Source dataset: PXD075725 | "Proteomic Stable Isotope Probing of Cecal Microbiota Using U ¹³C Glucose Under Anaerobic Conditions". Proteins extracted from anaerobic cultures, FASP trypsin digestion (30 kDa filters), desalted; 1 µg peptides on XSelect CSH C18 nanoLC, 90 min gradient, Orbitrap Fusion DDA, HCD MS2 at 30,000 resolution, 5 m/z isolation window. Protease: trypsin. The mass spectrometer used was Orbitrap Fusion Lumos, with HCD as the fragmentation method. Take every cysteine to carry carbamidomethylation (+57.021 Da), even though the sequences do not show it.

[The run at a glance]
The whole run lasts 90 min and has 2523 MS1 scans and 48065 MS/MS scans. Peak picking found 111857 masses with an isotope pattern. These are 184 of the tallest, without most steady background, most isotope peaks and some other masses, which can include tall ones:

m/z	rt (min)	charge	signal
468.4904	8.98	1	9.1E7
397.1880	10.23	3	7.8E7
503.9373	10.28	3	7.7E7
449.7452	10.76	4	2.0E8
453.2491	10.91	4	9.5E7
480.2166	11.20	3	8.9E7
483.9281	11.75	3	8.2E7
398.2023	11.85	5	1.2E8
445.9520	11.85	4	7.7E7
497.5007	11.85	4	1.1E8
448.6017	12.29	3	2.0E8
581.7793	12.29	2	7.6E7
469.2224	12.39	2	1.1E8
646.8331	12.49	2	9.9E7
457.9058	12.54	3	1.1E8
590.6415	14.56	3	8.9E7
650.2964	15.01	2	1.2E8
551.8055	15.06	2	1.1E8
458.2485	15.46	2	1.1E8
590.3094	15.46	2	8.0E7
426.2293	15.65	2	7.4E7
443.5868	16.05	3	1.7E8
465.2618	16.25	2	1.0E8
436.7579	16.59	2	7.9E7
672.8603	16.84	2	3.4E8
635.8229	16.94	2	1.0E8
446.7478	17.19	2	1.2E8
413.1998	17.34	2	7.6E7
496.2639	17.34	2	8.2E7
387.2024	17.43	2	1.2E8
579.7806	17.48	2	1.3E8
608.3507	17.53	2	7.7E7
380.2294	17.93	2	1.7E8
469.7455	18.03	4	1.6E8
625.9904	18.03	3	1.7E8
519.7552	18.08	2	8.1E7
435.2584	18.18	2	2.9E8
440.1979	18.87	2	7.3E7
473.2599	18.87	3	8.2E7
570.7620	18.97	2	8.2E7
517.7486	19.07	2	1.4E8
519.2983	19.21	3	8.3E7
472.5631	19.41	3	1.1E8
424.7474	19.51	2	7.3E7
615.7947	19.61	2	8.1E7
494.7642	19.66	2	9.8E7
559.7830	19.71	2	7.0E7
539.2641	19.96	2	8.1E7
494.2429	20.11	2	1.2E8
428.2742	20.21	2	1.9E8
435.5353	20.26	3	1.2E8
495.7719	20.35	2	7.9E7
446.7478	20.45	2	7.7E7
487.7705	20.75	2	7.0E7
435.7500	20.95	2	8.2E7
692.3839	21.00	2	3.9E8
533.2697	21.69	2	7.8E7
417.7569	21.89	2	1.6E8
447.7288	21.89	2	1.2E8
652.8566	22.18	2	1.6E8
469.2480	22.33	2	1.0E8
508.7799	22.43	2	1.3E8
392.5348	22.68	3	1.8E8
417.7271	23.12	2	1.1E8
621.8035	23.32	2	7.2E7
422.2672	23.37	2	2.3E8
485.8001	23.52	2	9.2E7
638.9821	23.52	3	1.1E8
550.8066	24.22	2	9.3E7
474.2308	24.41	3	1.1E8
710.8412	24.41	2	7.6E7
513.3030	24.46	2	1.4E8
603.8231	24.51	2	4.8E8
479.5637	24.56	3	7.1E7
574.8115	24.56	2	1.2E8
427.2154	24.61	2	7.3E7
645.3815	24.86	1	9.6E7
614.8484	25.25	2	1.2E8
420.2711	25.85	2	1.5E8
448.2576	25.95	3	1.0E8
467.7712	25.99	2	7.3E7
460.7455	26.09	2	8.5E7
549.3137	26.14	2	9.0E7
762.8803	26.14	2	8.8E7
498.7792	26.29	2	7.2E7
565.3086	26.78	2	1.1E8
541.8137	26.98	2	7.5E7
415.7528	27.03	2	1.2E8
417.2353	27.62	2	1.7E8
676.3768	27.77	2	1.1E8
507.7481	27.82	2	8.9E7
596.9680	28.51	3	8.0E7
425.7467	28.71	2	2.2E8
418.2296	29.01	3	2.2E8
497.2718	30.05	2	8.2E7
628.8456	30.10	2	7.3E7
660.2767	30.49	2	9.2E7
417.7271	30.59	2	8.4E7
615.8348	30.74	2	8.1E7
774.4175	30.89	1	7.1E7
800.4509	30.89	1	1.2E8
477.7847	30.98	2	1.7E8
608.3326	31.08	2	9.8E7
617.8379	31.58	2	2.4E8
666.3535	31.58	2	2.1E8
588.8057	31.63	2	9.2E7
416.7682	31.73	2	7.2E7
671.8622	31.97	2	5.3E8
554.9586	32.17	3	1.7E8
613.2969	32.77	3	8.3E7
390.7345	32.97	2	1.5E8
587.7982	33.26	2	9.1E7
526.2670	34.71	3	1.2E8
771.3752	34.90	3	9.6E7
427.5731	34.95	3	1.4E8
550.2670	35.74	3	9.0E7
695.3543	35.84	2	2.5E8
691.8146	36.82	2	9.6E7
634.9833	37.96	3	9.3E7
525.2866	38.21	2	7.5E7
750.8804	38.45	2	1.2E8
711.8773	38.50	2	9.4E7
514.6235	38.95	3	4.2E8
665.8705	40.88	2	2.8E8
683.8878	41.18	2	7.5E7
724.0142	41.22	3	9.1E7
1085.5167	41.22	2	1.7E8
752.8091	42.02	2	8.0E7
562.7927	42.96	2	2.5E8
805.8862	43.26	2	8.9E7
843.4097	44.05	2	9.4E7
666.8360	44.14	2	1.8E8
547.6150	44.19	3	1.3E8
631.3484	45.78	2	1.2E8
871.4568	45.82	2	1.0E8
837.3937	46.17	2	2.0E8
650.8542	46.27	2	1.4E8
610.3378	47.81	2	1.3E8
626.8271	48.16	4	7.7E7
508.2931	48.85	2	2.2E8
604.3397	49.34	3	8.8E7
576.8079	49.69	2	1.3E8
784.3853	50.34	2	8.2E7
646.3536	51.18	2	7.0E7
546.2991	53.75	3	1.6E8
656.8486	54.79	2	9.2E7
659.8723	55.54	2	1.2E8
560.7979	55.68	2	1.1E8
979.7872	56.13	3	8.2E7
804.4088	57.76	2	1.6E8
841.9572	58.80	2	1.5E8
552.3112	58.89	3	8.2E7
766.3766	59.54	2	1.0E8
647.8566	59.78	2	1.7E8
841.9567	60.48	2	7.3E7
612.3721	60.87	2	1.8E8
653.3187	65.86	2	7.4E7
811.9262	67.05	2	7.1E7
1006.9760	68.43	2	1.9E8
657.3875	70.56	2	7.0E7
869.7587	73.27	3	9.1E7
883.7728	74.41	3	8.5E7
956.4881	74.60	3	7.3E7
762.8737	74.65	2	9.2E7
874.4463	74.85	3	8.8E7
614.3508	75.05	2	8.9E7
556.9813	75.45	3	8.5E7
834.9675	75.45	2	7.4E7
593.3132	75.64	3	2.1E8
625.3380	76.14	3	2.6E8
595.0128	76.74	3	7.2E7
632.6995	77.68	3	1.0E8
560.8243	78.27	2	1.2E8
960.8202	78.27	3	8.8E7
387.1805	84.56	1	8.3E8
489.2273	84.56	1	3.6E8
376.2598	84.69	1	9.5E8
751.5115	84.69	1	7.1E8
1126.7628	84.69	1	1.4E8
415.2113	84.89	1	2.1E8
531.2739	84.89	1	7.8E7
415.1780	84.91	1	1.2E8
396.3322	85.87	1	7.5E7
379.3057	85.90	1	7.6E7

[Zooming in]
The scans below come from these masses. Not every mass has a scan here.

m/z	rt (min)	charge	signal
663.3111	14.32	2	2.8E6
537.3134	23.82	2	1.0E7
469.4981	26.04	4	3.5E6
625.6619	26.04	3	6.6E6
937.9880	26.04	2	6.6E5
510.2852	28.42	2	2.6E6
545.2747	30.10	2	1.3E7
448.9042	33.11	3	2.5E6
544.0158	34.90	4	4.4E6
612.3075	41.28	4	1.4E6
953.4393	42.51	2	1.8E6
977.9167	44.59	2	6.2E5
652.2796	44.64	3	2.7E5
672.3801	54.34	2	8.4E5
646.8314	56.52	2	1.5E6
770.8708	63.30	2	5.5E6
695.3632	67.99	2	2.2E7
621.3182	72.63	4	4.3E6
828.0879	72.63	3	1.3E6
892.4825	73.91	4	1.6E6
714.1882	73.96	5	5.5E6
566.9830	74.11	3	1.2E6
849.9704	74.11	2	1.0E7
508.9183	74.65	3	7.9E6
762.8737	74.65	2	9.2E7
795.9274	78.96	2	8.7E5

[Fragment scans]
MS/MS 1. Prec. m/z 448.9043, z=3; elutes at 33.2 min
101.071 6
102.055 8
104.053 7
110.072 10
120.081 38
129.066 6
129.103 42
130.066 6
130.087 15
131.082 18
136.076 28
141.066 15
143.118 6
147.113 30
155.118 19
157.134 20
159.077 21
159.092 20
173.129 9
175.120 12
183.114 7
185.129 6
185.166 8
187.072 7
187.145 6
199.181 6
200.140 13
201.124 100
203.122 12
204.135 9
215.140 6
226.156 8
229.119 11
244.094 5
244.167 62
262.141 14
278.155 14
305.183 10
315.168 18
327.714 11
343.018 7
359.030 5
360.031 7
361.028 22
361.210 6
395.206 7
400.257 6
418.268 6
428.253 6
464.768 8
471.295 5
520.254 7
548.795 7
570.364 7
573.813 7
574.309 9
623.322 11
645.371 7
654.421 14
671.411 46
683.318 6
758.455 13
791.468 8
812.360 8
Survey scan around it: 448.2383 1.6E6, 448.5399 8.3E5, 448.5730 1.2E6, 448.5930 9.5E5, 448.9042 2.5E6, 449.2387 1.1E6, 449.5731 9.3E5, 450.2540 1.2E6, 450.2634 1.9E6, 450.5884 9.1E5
Annotated peaks: 102.055 immonium E, 104.053 immonium M, 110.072 immonium H, 120.081 immonium F, 129.103 y1-H2O, 130.087 y1-NH3, 147.113 y1, 203.122 a2, 262.141 y2, 361.210 y3, 464.768 y8^2+, 548.795 y10-H2O^2+, 623.322 y11^2+, 791.468 y7
Likeliest peptide: VMEGHGIFIVDK - firm

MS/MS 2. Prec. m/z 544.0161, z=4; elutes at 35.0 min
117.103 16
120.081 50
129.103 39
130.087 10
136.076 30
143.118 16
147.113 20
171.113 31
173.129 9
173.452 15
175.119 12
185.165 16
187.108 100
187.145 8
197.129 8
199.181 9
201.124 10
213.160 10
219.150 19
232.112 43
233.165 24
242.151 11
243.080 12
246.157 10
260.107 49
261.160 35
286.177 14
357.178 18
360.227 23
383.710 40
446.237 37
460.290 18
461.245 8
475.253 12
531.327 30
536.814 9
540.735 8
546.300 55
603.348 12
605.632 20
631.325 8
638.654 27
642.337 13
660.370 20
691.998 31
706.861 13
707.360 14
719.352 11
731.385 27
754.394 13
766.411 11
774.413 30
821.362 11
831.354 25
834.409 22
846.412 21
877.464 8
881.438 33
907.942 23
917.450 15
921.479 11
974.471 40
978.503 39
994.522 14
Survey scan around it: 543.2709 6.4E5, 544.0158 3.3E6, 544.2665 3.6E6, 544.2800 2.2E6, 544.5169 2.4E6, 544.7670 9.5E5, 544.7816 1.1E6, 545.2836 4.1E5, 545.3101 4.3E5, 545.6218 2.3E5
Annotated peaks: 120.081 immonium F, 129.103 y1-H2O, 130.087 y1-NH3, 136.076 immonium Y, 147.113 y1, 232.112 a2, 260.107 b2, 261.160 y2, 360.227 y3, 383.710 y6^2+, 475.253 y4, 540.735 b9^2+, 603.348 y5, 605.632 y15^3+, 638.654 y16^3+, 691.998 y17^3+, 754.394 y13^2+, 766.411 y6, 834.409 y14^2+, 881.438 y7, 907.942 y15^2+, 994.522 y8
Likeliest peptide: VCVFCGKDNVIDYKDVNK - firm

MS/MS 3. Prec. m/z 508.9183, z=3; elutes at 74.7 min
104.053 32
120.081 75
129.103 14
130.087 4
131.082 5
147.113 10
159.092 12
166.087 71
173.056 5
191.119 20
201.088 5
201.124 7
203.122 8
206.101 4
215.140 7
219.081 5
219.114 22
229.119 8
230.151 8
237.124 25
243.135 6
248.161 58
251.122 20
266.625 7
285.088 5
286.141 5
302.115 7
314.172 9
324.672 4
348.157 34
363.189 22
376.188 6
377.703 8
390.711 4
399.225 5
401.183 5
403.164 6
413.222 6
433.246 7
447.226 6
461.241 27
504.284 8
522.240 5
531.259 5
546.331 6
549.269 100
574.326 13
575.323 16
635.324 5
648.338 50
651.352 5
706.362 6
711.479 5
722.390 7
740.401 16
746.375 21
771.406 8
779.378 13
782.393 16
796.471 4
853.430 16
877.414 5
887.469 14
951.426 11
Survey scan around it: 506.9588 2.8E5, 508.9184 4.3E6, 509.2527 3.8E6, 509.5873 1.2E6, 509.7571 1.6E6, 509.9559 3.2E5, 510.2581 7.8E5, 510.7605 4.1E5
Annotated peaks: 104.053 immonium M, 120.081 immonium F, 129.103 y1-H2O, 130.087 y1-NH3, 147.113 y1, 159.092 immonium W, 173.056 int. GD, 191.119 a2, 201.088 int. AE, 215.140 int. EL-CO, 219.114 b2, 230.151 y2-H2O, 243.135 int. EL, 248.161 y2, 266.625 y4-NH3^2+, 286.141 int. LGD, 302.115 int. WD, 314.172 int. AEL, 324.672 y5^2+, 348.157 b3, 363.189 y3, 399.225 int. LLGD, 401.183 int. VWD, 403.164 int. WDT, 433.246 a4, 461.241 b4, 531.259 y4-H2O, 546.331 a5, 549.269 y4, 574.326 b5, 648.338 y5, 746.375 b7, 779.378 y6, 877.414 b8, 951.426 y8
Likeliest peptide: FAELLGDMVWDTK - firm

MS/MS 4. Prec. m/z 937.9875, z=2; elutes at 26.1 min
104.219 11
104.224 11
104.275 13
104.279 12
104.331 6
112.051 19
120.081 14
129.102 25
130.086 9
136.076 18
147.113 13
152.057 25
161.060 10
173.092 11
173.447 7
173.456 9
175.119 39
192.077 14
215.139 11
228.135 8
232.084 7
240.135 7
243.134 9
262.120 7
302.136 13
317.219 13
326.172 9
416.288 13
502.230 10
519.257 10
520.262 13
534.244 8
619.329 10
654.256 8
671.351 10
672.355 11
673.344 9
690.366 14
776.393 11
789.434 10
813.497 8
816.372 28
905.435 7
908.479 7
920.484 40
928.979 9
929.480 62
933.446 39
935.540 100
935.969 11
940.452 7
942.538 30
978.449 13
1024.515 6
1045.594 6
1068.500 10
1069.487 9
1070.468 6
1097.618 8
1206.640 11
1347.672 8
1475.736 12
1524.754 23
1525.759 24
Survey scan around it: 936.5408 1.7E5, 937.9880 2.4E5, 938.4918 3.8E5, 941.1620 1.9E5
Annotated peaks: 120.081 immonium F, 175.119 y1, 671.351 b5, 813.497 y7, 928.979 precursor-H2O^2+, 929.480 precursor-NH3^2+, 933.446 b7, 942.538 y8
Likeliest peptide: REQKEFDEQVIAINR - good

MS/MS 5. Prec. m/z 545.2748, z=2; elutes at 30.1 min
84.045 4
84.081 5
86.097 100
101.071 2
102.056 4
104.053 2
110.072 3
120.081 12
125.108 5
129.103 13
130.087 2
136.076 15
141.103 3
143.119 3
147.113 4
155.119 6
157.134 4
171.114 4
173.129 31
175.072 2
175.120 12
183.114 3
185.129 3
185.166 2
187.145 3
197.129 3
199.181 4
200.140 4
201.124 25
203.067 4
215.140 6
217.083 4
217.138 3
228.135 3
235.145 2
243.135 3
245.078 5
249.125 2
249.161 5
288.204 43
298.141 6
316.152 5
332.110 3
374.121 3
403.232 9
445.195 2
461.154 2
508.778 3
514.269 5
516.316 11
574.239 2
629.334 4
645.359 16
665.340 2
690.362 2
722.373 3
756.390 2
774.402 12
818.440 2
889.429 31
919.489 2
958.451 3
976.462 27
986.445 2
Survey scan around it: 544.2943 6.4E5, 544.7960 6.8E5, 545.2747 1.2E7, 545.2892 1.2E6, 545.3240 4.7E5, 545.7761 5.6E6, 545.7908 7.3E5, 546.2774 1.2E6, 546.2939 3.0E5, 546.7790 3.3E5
Annotated peaks: 84.045 immonium E-H2O, 86.097 immonium L/I, 102.056 immonium E, 173.129 a2, 175.072 int. SD-CO, 175.120 y1, 183.114 b2-H2O, 201.124 b2, 203.067 int. SD, 215.140 int. EL-CO, 217.083 int. DE-CO, 243.135 int. EL, 245.078 int. DE, 288.204 y2, 298.141 b3-H2O, 316.152 b3, 332.110 int. SDE, 374.121 int. DEE, 403.232 y3, 445.195 b4, 461.154 int. SDEE, 516.316 y4, 574.239 b5, 645.359 y5, 756.390 y6-H2O, 774.402 y6, 889.429 y7, 958.451 y8-H2O, 976.462 y8
Likeliest peptide: LSDEELN[+0.9840]IR - firm

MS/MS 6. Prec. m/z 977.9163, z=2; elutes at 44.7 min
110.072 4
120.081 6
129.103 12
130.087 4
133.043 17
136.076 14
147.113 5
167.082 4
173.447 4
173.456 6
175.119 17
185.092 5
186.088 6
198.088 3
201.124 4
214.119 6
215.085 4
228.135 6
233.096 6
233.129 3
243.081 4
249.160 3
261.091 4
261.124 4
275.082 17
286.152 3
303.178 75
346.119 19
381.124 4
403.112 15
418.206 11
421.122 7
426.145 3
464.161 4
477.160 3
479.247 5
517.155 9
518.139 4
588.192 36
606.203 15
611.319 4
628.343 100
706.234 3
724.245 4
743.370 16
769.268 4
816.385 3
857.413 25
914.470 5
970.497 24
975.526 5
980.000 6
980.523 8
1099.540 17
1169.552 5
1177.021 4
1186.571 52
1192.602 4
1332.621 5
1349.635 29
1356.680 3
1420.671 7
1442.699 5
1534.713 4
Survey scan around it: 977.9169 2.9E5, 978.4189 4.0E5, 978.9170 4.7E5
Annotated peaks: 133.043 immonium C(cam), 136.076 immonium Y, 175.119 y1, 186.088 int. NA, 228.135 int. LN, 233.096 a2, 243.081 b2-H2O, 261.091 b2, 275.082 int. CN, 286.152 y2-NH3, 303.178 y2, 346.119 int. CNA, 403.112 b3-H2O, 418.206 y3, 421.122 b3, 477.160 int. MCNA, 517.155 b4-H2O, 518.139 b4-NH3, 588.192 b5-H2O, 606.203 b5, 611.319 y5-NH3, 628.343 y5, 743.370 y6, 769.268 b6, 857.413 y7, 970.497 y8, 1099.540 y9, 1169.552 y10-NH3, 1186.571 y10, 1332.621 y11-NH3, 1349.635 y11, 1420.671 y12, 1534.713 y13
Likeliest peptide: EMCNAYSELNDPIDQR - firm

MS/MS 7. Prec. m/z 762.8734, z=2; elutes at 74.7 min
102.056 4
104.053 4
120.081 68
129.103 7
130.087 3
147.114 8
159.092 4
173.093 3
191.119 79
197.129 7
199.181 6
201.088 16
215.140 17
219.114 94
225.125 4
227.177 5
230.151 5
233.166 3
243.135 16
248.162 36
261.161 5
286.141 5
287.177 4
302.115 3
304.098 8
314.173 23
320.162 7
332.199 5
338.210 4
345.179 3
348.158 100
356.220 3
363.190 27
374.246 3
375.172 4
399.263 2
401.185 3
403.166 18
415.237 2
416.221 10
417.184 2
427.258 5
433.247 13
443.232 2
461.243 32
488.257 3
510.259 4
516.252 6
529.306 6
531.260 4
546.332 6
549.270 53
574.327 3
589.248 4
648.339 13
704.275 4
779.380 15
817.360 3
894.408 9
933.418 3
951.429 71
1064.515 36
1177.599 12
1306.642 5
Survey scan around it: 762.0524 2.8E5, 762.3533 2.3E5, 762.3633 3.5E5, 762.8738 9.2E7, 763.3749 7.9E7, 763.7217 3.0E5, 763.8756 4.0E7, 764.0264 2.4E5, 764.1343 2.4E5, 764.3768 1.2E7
The same neutral mass as scan 3, at another charge and at about the same time. Shared peaks include scan 3's b5, y1, y2, y3, y4, y5, y6 and y8.
Annotated peaks: 102.056 immonium E, 104.053 immonium M, 120.081 immonium F, 129.103 y1-H2O, 130.087 y1-NH3, 147.114 y1, 159.092 immonium W, 173.093 int. AE-CO, 191.119 a2, 199.181 int. LL-CO, 201.088 int. AE, 215.140 int. EL-CO, 219.114 b2, 225.125 int. EL-H2O, 227.177 int. LL, 230.151 y2-H2O, 243.135 int. EL, 248.162 y2, 286.141 int. LGD, 302.115 int. WD, 304.098 int. GDM, 314.173 int. AEL, 320.162 a3, 338.210 int. ELL-H2O, 345.179 y3-H2O, 348.158 b3, 356.220 int. ELL, 363.190 y3, 401.185 int. VWD, 403.166 int. WDT, 417.184 int. LGDM, 427.258 int. AELL, 433.247 a4, 443.232 b4-H2O, 461.243 b4, 531.260 y4-H2O, 546.332 a5, 549.270 y4, 574.327 b5, 648.339 y5, 779.380 y6, 894.408 y7, 933.418 y8-H2O, 951.429 y8, 1064.515 y9, 1177.599 y10, 1306.642 y11
Likeliest peptide: FAELLGDMVWDTK - firm

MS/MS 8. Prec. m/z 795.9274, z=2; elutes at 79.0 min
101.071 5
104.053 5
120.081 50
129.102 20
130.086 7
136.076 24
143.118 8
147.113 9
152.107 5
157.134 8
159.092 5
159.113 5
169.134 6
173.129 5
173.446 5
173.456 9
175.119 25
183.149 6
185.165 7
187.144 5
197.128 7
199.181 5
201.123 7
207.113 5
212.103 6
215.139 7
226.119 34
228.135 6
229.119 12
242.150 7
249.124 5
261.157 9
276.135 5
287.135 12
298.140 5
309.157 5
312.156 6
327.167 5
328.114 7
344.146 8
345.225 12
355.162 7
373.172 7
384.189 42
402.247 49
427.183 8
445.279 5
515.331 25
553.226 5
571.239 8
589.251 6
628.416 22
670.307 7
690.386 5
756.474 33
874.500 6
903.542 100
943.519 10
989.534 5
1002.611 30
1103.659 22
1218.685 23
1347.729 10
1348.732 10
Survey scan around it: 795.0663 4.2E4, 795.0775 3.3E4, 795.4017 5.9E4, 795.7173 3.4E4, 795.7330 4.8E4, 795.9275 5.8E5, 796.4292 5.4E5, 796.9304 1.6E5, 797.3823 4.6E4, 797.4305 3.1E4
Annotated peaks: 101.071 immonium Q, 120.081 immonium F, 173.129 int. TV-CO, 175.119 y1, 201.123 int. TV, 226.119 b3-H2O, 228.135 int. IGG, 229.119 int. VE, 242.150 int. QL, 276.135 int. FQ, 344.146 int. VED, 345.225 y3, 355.162 b4-H2O, 373.172 b4, 402.247 y4, 515.331 y5, 571.239 b6-H2O, 589.251 b6, 628.416 y6, 670.307 b7-H2O, 756.474 y7, 903.542 y8, 1002.611 y9, 1103.659 y10, 1218.685 y11, 1347.729 y12, 1348.732 y12 iso1
Likeliest peptide: GSVEDTVFQLIGGIR - firm

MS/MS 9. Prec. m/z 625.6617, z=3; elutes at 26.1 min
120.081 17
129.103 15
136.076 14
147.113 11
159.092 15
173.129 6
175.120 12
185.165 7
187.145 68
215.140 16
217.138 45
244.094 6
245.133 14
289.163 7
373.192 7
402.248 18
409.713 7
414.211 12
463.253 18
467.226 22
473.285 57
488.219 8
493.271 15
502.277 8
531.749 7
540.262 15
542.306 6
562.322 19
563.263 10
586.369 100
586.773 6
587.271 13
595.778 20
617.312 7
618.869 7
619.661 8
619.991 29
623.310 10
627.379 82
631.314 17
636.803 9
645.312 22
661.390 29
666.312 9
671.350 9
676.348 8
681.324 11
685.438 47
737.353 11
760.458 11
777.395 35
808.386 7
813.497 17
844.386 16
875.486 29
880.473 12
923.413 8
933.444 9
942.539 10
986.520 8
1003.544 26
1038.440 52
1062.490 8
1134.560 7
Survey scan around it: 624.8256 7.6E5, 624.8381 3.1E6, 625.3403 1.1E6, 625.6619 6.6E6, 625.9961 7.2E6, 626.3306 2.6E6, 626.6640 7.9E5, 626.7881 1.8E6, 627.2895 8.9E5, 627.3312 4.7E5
Same neutral mass as scan 4, in a different charge state and at about the same time. The peaks in common include that scan's b5, b7, y1, y7 and y8.
Annotated peaks: 120.081 immonium F, 175.120 y1, 289.163 y2, 402.248 y3, 409.713 b6^2+, 414.211 b3, 467.226 b7^2+, 473.285 y4, 531.749 b8^2+, 542.306 b4, 586.369 y5, 586.773 b9-H2O^2+, 595.778 b9^2+, 619.661 precursor-H2O^3+, 619.991 precursor-NH3^3+, 636.803 b10-NH3^2+, 645.312 b10^2+, 671.350 b5, 685.438 y6, 813.497 y7, 933.444 b7, 942.539 y8, 1062.490 b8
Likeliest peptide: REQKEFDEQVIAINR - firm
Looks chimeric with: MLQDVVVTQSK, 2+, precursor 624.34. Ions: 147.113 y1, 245.133 b2, 373.192 b3, 463.253 y4, 488.219 b4, 562.322 y5, 661.390 y6, 760.458 y7, 875.486 y8, 1003.544 y9

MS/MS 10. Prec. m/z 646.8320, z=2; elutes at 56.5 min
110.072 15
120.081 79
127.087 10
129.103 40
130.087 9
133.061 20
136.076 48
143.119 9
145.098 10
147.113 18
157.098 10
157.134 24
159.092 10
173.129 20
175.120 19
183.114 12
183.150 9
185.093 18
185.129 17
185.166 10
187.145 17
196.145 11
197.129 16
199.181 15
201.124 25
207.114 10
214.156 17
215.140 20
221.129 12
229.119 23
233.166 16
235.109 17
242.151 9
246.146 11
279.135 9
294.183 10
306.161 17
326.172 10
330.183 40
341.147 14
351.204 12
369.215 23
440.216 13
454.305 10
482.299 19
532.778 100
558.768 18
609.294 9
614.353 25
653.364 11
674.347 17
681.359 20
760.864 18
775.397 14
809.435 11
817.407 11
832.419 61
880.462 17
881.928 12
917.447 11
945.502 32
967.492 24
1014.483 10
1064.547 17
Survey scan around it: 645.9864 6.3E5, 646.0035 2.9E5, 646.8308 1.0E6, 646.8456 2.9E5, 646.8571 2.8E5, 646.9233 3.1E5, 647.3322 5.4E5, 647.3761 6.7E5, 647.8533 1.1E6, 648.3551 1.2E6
Annotated peaks: 120.081 immonium F, 129.103 y1-H2O, 130.087 y1-NH3, 147.113 y1, 201.124 a2, 229.119 b2, 294.183 y2, 326.172 b3, 532.778 y10^2+, 880.462 y8, 967.492 y9, 1064.547 y10
Likeliest peptide: IDPSADMAVVFK - firm

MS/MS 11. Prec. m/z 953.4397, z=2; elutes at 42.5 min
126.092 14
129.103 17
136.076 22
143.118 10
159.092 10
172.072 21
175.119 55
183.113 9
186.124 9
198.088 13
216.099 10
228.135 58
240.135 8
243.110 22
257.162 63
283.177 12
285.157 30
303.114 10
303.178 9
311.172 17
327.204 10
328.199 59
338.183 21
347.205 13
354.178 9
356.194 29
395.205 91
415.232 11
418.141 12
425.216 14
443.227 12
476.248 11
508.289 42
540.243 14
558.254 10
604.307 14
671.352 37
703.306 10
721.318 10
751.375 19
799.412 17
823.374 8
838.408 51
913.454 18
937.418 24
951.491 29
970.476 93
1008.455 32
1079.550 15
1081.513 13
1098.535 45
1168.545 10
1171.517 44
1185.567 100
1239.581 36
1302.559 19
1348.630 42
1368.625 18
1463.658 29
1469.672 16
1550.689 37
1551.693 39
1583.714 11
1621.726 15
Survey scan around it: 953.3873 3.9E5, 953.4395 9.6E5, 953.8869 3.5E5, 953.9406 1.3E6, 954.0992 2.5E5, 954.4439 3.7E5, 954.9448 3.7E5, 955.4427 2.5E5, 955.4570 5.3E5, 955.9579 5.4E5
Annotated peaks: 136.076 immonium Y, 172.072 b3, 175.119 y1, 198.088 int. SQ-H2O, 216.099 int. SQ, 228.135 int. GGL, 243.110 int. NQ, 257.162 a4, 285.157 b4, 328.199 a5, 338.183 y2, 356.194 b5, 395.205 y3, 415.232 a6, 425.216 b6-H2O, 443.227 b6, 508.289 y4, 540.243 b7-H2O, 558.254 b7, 671.352 y5, 703.306 b8-H2O, 721.318 b8, 799.412 y6, 913.454 y7, 970.476 y8, 1081.513 y9-NH3, 1098.535 y9, 1168.545 y10-NH3, 1185.567 y10, 1348.630 y11, 1463.658 y12, 1550.689 y13, 1551.693 y13 iso1, 1621.726 y14
Likeliest peptide: GGGLASDYSQGNQYLGYR - firm

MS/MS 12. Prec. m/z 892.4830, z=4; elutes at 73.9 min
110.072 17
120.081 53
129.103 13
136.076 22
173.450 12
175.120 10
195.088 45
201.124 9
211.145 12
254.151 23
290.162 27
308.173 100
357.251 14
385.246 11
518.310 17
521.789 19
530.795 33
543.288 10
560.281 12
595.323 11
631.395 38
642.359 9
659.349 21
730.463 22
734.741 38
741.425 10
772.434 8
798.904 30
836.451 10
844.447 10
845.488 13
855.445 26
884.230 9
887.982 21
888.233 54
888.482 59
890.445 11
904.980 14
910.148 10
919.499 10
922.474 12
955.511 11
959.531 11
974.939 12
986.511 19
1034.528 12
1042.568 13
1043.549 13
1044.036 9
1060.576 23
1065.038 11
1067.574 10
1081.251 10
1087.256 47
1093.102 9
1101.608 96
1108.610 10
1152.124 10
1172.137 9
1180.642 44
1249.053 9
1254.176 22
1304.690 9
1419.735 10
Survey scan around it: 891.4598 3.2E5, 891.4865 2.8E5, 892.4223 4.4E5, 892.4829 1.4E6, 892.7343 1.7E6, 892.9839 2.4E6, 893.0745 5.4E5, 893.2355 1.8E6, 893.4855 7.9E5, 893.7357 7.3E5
Annotated peaks: 110.072 immonium H, 120.081 immonium F, 129.103 y1-H2O, 136.076 immonium Y, 195.088 b2, 211.145 int. IP, 290.162 b3-H2O, 308.173 b3, 518.310 b5, 521.789 b10-H2O^2+, 530.795 b10^2+, 543.288 y5, 595.323 b11-H2O^2+, 631.395 b6, 642.359 y6, 730.463 b7, 734.741 y20^3+, 741.425 y7, 836.451 y23^3+, 845.488 b8, 887.982 precursor-H2O^4+, 888.233 precursor-NH3^4+, 888.482 precursor-NH3^4+ iso1, 959.531 b9, 1042.568 b10-H2O, 1043.549 b10-NH3, 1060.576 b10, 1087.256 y30^3+, 1093.102 y20-NH3^2+, 1101.608 y20^2+, 1152.124 y21^2+, 1172.137 y22-NH3^2+, 1180.642 y22^2+, 1254.176 y23^2+, 1304.690 y24^2+
Likeliest peptide: HGIPLIVDNTFGTPYLIRPIEHGADVVVHSATK - good

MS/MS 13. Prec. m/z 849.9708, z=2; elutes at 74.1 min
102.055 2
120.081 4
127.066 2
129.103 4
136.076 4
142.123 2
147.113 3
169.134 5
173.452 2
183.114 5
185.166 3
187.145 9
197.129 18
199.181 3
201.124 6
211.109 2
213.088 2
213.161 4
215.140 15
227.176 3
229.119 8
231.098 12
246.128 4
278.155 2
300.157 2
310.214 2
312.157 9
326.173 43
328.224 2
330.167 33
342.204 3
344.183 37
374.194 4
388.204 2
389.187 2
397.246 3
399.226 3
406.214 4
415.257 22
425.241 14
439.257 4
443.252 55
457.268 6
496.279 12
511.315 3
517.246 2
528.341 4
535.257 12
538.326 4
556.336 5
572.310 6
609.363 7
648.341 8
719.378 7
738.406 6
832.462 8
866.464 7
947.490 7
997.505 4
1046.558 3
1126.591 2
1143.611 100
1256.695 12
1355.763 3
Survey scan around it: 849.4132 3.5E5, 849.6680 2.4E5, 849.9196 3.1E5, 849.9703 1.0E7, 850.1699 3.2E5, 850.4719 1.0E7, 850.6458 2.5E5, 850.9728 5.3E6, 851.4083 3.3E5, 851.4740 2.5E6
Annotated peaks: 102.055 immonium E, 129.103 y1-H2O, 147.113 y1, 185.166 int. VI-CO, 187.145 a2, 197.129 b2-H2O, 201.124 int. EV-CO, 211.109 int. EV-H2O, 213.088 int. TE-H2O, 213.161 int. VI, 215.140 b2, 229.119 int. EV, 231.098 int. TE, 278.155 y2, 300.157 int. DLA, 310.214 int. VIP, 312.157 int. PVD, 326.173 b3-H2O, 330.167 int. TEV, 342.204 int. EVI, 344.183 b3, 388.204 y3-H2O, 389.187 y3-NH3, 399.226 int. VDLA, 406.214 y3, 415.257 a4, 425.241 b4-H2O, 439.257 int. EVIP, 443.252 b4, 496.279 int. PVDLA, 517.246 y4-H2O, 528.341 a5, 535.257 y4, 538.326 b5-H2O, 556.336 b5, 572.310 y10^2+, 609.363 int. PVDLAI, 648.341 y5, 719.378 y6, 832.462 y7, 947.490 y8, 1046.558 y9, 1126.591 y10-NH3, 1143.611 y10, 1256.695 y11, 1355.763 y12
Likeliest peptide: ITEVIPVDLAIEQMK - firm

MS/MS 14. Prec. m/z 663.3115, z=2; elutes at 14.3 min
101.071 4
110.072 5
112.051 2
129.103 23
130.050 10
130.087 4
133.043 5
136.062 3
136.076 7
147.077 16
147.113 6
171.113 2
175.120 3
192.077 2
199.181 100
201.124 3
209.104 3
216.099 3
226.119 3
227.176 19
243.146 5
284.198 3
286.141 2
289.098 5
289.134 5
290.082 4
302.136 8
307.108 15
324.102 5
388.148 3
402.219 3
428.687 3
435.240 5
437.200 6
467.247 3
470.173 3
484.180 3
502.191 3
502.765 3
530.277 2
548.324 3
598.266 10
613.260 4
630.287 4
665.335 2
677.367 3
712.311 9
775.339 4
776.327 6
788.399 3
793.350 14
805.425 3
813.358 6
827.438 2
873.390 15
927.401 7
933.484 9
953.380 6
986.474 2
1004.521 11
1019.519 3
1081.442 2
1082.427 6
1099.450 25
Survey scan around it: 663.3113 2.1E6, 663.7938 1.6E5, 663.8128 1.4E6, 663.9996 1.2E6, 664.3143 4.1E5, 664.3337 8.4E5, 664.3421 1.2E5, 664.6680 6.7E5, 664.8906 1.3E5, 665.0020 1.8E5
Annotated peaks: 101.071 immonium Q, 130.050 y1-NH3, 133.043 immonium C(cam), 136.076 immonium Y, 147.077 y1, 171.113 int. IG, 199.181 a2, 216.099 int. NT, 227.176 b2, 243.146 int. NK, 284.198 b3, 286.141 int. IGD, 289.098 y2-H2O, 290.082 y2-NH3, 307.108 y2, 324.102 int. YC, 388.148 int. GDNT, 470.173 y3, 598.266 y4, 712.311 y5, 813.358 y6, 927.401 y7, 1019.519 b9, 1081.442 y9-H2O, 1082.427 y9-NH3, 1099.450 y9
Likeliest peptide: IIGDNTNKYCQ - firm

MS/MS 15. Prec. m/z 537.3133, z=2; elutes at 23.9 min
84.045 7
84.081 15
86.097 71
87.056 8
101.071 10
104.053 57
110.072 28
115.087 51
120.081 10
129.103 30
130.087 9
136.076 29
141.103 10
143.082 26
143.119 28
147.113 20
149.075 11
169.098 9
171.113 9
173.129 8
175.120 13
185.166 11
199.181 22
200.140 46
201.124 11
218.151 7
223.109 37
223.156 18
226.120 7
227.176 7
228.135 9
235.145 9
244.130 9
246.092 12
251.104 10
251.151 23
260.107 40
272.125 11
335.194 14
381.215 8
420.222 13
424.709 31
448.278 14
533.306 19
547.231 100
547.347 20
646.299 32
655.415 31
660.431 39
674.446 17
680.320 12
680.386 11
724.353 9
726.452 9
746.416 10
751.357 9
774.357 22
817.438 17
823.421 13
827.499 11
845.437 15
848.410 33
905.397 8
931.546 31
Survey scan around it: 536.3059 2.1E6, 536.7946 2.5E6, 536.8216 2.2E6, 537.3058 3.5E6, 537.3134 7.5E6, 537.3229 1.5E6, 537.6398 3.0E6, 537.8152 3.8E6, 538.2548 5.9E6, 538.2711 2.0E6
Annotated peaks: 84.081 immonium K-NH3, 86.097 immonium L/I, 115.087 a2, 129.103 y1-H2O, 130.087 y1-NH3, 143.082 b2, 147.113 y1, 272.125 int. N[+0.9840]GV, 335.194 y3, 448.278 y4, 547.347 y5, 660.431 y6, 931.546 y9
Likeliest peptide: AAN[+0.9840]GVIVITSK - firm

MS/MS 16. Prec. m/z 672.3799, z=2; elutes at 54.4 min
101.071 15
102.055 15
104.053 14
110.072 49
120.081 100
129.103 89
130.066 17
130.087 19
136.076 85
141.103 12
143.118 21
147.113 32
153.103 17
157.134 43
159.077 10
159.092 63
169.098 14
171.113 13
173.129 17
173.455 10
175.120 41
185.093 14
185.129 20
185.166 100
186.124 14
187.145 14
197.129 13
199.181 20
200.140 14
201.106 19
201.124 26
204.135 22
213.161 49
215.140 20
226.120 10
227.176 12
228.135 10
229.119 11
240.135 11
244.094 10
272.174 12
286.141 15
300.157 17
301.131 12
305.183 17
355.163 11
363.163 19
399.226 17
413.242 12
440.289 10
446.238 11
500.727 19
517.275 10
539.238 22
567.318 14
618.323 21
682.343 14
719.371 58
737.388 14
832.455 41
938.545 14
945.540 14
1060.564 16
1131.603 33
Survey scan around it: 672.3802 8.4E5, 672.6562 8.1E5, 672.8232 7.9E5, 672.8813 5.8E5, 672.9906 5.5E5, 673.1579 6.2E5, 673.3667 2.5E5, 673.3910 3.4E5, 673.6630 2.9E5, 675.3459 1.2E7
Annotated peaks: 175.120 y1, 185.166 a2, 213.161 b2, 228.135 int. AGV, 286.141 int. VAD, 300.157 int. ADL, 399.226 b4, 413.242 int. ADLL, 446.238 y4, 517.275 y5, 618.323 y6, 719.371 y7, 832.455 y8, 945.540 y9, 1060.564 y10, 1131.603 y11
Likeliest peptide: LVADLLTTAGVDR - firm

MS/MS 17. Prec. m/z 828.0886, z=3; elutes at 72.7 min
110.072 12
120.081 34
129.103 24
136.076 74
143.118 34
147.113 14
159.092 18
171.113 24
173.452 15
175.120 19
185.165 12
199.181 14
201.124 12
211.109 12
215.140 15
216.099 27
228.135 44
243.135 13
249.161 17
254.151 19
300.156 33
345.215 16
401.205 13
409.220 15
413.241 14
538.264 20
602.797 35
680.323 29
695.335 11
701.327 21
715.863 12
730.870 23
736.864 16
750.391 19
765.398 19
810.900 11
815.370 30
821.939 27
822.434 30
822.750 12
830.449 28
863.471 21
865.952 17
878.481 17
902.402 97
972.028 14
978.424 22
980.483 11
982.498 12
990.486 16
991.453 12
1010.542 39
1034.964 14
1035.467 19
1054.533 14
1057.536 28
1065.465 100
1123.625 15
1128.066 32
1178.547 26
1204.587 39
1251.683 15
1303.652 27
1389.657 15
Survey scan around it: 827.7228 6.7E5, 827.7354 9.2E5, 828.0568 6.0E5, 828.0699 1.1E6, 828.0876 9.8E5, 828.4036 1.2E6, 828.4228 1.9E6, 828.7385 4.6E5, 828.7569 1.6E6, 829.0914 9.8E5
Annotated peaks: 110.072 immonium H, 120.081 immonium F, 136.076 immonium Y, 175.120 y1, 211.109 b2-NH3, 228.135 b2, 538.264 int. FINY, 680.323 b11^2+, 736.864 b12^2+, 750.391 y6, 863.471 y7, 990.486 y16^2+, 1010.542 y8, 1054.533 y17^2+, 1123.625 y9, 1128.066 y18^2+, 1251.683 y10
Likeliest peptide: VQFKEEFDHAQIFINYLNAR - good

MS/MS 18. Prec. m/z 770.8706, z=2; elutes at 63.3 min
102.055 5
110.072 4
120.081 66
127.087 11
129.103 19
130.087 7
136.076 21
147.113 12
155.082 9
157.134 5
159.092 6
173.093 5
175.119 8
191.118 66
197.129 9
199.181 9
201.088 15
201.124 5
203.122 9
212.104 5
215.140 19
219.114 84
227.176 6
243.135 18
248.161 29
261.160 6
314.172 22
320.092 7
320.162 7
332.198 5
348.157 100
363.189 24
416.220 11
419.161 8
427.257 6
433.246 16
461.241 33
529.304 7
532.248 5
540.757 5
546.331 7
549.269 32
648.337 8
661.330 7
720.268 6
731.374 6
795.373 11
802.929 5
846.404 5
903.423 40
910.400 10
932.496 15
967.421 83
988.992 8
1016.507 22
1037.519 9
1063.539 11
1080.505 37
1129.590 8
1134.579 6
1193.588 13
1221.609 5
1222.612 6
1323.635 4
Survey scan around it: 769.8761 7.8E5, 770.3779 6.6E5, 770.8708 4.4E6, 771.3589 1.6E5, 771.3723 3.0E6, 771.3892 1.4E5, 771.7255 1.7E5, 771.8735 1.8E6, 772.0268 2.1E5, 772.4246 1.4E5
Against scan 3, this peptide measures about 15.99 Da heavier. The peaks in common include scan 3's b2, b3, b4, y1, y2, y3, y4 and y5. Shifted by that mass: scan 3's y6 to 795.373, y8 to 967.421.
Annotated peaks: 102.055 immonium E, 120.081 immonium F, 129.103 y1-H2O, 130.087 y1-NH3, 147.113 y1, 159.092 immonium W, 173.093 int. AE-CO, 191.118 a2, 199.181 int. LL-CO, 201.088 int. AE, 215.140 int. EL-CO, 219.114 b2, 227.176 int. LL, 243.135 int. EL, 248.161 y2, 314.172 int. AEL, 320.092 int. GDM[+15.9949], 320.162 a3, 348.157 b3, 363.189 y3, 419.161 int. GDM[+15.9949]V, 427.257 int. AELL, 433.246 a4, 461.241 b4, 540.757 y9^2+, 549.269 y4, 648.337 y5, 731.374 y6-CH4SO, 795.373 y6, 846.404 y7-CH4SO, 903.423 y8-CH4SO, 910.400 y7, 967.421 y8, 1016.507 y9-CH4SO, 1080.505 y9, 1129.590 y10-CH4SO, 1193.588 y10
Likeliest peptide: FAELLGDM[+15.9949]VWDTK - firm

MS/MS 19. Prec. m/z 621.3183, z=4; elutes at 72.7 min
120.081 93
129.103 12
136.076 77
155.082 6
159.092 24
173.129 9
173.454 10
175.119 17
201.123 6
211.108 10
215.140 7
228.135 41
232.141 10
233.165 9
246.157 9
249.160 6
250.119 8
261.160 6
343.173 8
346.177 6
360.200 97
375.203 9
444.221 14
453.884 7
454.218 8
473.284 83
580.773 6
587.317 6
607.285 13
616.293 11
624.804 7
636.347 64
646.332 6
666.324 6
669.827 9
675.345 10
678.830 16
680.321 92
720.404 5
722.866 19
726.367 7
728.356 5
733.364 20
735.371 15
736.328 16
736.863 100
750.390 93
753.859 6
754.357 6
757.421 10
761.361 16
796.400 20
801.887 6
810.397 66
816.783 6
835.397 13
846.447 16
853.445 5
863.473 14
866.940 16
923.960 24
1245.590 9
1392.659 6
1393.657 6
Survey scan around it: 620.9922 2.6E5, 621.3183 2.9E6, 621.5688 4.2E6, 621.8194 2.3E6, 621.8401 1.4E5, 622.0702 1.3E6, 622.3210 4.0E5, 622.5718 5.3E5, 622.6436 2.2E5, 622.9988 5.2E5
Same neutral mass as scan 17, at another charge and at about the same time. Shared peaks include scan 17's b2, b11^2+, b12^2+, y1, y6 and y7.
Annotated peaks: 120.081 immonium F, 136.076 immonium Y, 175.119 y1, 211.108 b2-NH3, 228.135 b2, 233.165 int. IF-CO, 246.157 y2, 261.160 int. IF, 343.173 y3-NH3, 360.200 y3, 375.203 b3, 453.884 b11^3+, 454.218 b11^3+ iso1, 473.284 y4, 580.773 b9^2+, 607.285 b10-H2O^2+, 616.293 b10^2+, 636.347 y5, 680.321 b11^2+, 728.356 b12-NH3^2+, 733.364 y6-NH3, 736.863 b12^2+, 750.390 y6, 801.887 b13-NH3^2+, 810.397 b13^2+, 846.447 y7-NH3, 863.473 y7, 866.940 b14^2+, 923.960 b15^2+
Likeliest peptide: VQFKEEFDHAQIFINYLNAR - firm

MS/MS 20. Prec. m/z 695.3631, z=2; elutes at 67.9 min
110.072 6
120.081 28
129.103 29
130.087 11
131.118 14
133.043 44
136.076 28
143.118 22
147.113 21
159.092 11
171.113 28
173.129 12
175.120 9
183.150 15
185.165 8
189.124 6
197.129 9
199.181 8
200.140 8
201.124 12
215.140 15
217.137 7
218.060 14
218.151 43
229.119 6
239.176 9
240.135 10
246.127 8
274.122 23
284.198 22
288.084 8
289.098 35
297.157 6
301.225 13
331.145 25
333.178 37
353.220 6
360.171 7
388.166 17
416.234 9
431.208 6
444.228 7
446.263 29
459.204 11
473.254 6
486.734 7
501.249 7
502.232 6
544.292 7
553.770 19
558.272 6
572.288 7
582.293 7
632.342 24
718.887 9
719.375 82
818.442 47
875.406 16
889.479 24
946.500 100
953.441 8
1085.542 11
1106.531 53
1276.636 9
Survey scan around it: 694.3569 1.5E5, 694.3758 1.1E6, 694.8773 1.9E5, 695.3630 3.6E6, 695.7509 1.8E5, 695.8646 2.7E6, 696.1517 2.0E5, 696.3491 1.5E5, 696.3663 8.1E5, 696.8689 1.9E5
Annotated peaks: 129.103 y1-H2O, 130.087 y1-NH3, 133.043 immonium C(cam), 143.118 a2, 147.113 y1, 159.092 immonium W, 171.113 b2, 200.140 y2-H2O, 201.124 y2-NH3, 218.060 int. CG, 218.151 y2, 229.119 int. LD, 246.127 int. LC-CO, 274.122 int. LC, 284.198 b3, 289.098 int. CGA, 331.145 int. GLC, 333.178 y3, 388.166 int. GLCG, 416.234 a4, 444.228 b4, 446.263 y4, 473.254 a5, 501.249 b5, 502.232 int. SWLD, 544.292 a6, 553.770 y10^2+, 572.288 b6, 632.342 y5, 719.375 y6, 818.442 y7, 889.479 y8, 946.500 y9, 1106.531 y10, 1276.636 y12
Likeliest peptide: LGLCGAVSWLDAK - firm

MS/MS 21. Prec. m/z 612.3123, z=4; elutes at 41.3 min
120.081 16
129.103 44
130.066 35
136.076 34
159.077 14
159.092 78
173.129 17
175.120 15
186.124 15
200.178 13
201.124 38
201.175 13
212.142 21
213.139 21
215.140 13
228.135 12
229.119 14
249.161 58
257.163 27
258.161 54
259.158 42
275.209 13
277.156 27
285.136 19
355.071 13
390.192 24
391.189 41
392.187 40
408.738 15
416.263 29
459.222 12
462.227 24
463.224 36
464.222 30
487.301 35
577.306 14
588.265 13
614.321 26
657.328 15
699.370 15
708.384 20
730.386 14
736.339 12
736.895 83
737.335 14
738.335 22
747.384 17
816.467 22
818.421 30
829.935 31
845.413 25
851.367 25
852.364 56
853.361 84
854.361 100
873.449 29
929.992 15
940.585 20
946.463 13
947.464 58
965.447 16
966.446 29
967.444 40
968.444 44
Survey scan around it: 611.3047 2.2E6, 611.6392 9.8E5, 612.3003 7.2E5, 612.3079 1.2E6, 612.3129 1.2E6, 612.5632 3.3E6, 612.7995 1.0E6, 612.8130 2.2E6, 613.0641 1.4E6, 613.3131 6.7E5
Annotated peaks: 129.103 y1-H2O, 159.077 b2, 159.092 immonium W, 275.209 y2, 408.738 y7^2+, 459.222 b5, 588.265 b6, 708.384 y13^2+, 736.895 y14^2+, 816.467 y7, 829.935 y15^2+, 873.449 y16^2+, 929.992 y17^2+
Likeliest peptide: TGSNVELSWGGGEKVEPAMIEKK - good
Looks chimeric with: DIKVQDWTDDQAAAVR, 3+, precursor 610.97. Ions: 175.120 y1, 229.119 b2, 416.263 y4, 487.301 y5, 699.370 b6, 730.386 y7, 845.413 y8, 946.463 y9

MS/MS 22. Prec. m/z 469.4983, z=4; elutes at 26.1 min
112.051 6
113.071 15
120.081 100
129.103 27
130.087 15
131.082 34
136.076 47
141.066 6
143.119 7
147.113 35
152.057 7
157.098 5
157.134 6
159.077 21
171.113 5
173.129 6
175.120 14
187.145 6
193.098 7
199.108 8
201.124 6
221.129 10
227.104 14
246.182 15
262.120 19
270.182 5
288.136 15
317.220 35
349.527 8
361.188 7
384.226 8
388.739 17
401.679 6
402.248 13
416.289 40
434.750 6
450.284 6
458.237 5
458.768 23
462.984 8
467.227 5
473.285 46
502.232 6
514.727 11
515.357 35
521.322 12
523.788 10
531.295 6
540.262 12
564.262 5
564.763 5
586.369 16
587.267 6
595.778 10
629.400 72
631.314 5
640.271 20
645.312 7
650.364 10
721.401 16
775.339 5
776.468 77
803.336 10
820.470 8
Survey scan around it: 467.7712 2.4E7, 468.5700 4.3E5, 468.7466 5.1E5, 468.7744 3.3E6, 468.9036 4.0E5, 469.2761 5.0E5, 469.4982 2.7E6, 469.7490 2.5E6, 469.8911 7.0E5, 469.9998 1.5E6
The same neutral mass as scan 9, in a different charge state and at about the same time. Recurring here: scan 9's b7^2+, b9^2+, b10^2+, y1, y3, y4 and y5.
Annotated peaks: 120.081 immonium F, 175.120 y1, 402.248 y3, 467.227 b7^2+, 473.285 y4, 586.369 y5, 587.267 b9-NH3^2+, 595.778 b9^2+, 645.312 b10^2+
Likeliest peptide: REQKEFDEQVIAINR - good

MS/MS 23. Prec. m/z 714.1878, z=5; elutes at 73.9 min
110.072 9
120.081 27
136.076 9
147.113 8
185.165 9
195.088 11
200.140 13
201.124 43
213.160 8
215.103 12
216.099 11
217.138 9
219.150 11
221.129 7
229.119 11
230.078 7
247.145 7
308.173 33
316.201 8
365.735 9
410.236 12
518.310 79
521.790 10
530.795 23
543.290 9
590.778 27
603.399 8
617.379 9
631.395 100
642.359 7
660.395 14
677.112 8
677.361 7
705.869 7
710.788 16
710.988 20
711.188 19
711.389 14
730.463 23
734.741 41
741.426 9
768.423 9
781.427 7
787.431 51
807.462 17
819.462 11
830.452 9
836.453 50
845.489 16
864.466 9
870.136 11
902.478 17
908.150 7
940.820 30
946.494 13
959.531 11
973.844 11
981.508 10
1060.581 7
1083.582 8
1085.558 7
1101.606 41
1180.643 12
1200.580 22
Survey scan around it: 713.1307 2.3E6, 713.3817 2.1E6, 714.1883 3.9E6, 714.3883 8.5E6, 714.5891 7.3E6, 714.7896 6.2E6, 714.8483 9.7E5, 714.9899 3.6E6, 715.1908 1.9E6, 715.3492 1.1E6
The same neutral mass as scan 12, in a different charge state and at about the same time. Shared peaks include scan 12's b10^2+, y5, y6, y7, y20^2+, y20^3+, y22^2+ and y23^3+.
Annotated peaks: 110.072 immonium H, 120.081 immonium F, 136.076 immonium Y, 147.113 y1, 185.165 int. IV-CO, 195.088 b2, 213.160 int. IV, 215.103 int. VD, 216.099 int. NT, 230.078 int. DN, 308.173 b3, 316.201 b6^2+, 365.735 b7^2+, 518.310 b5, 521.790 b10-H2O^2+, 530.795 b10^2+, 543.290 y5, 603.399 a6, 631.395 b6, 642.359 y6, 710.788 precursor-NH3^5+, 710.988 precursor-NH3^5+ iso1, 711.188 precursor-NH3^5+ iso2, 711.389 precursor-NH3^5+ iso3, 730.463 b7, 734.741 y20^3+, 741.426 y7, 768.423 y21^3+, 787.431 y22^3+, 836.453 y23^3+, 845.489 b8, 870.136 y24^3+, 908.150 y25^3+, 946.494 y26^3+, 959.531 b9, 1060.581 b10, 1083.582 y11, 1101.606 y20^2+, 1180.643 y22^2+
Likeliest peptide: HGIPLIVDNTFGTPYLIRPIEHGADVVVHSATK - firm

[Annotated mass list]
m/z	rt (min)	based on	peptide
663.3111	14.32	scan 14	IIGDNTNKYCQ
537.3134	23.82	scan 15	AAN[+0.9840]GVIVITSK
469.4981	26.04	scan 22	REQKEFDEQVIAINR
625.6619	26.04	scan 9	REQKEFDEQVIAINR
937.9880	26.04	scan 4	REQKEFDEQVIAINR
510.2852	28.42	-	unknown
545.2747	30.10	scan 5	LSDEELN[+0.9840]IR
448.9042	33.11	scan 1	VMEGHGIFIVDK
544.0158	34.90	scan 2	VCVFCGKDNVIDYKDVNK
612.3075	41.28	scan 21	TGSNVELSWGGGEKVEPAMIEKK
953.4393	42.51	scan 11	GGGLASDYSQGNQYLGYR
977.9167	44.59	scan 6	EMCNAYSELNDPIDQR
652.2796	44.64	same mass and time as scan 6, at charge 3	EMCNAYSELNDPIDQR
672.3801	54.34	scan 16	LVADLLTTAGVDR
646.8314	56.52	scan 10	IDPSADMAVVFK
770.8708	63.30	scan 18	FAELLGDM[+15.9949]VWDTK
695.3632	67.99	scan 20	LGLCGAVSWLDAK
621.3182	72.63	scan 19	VQFKEEFDHAQIFINYLNAR
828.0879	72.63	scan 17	VQFKEEFDHAQIFINYLNAR
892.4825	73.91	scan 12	HGIPLIVDNTFGTPYLIRPIEHGADVVVHSATK
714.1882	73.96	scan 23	HGIPLIVDNTFGTPYLIRPIEHGADVVVHSATK
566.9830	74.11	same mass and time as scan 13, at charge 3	ITEVIPVDLAIEQMK
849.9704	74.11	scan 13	ITEVIPVDLAIEQMK
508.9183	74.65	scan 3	FAELLGDMVWDTK
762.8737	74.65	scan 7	FAELLGDMVWDTK
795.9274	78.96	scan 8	GSVEDTVFQLIGGIR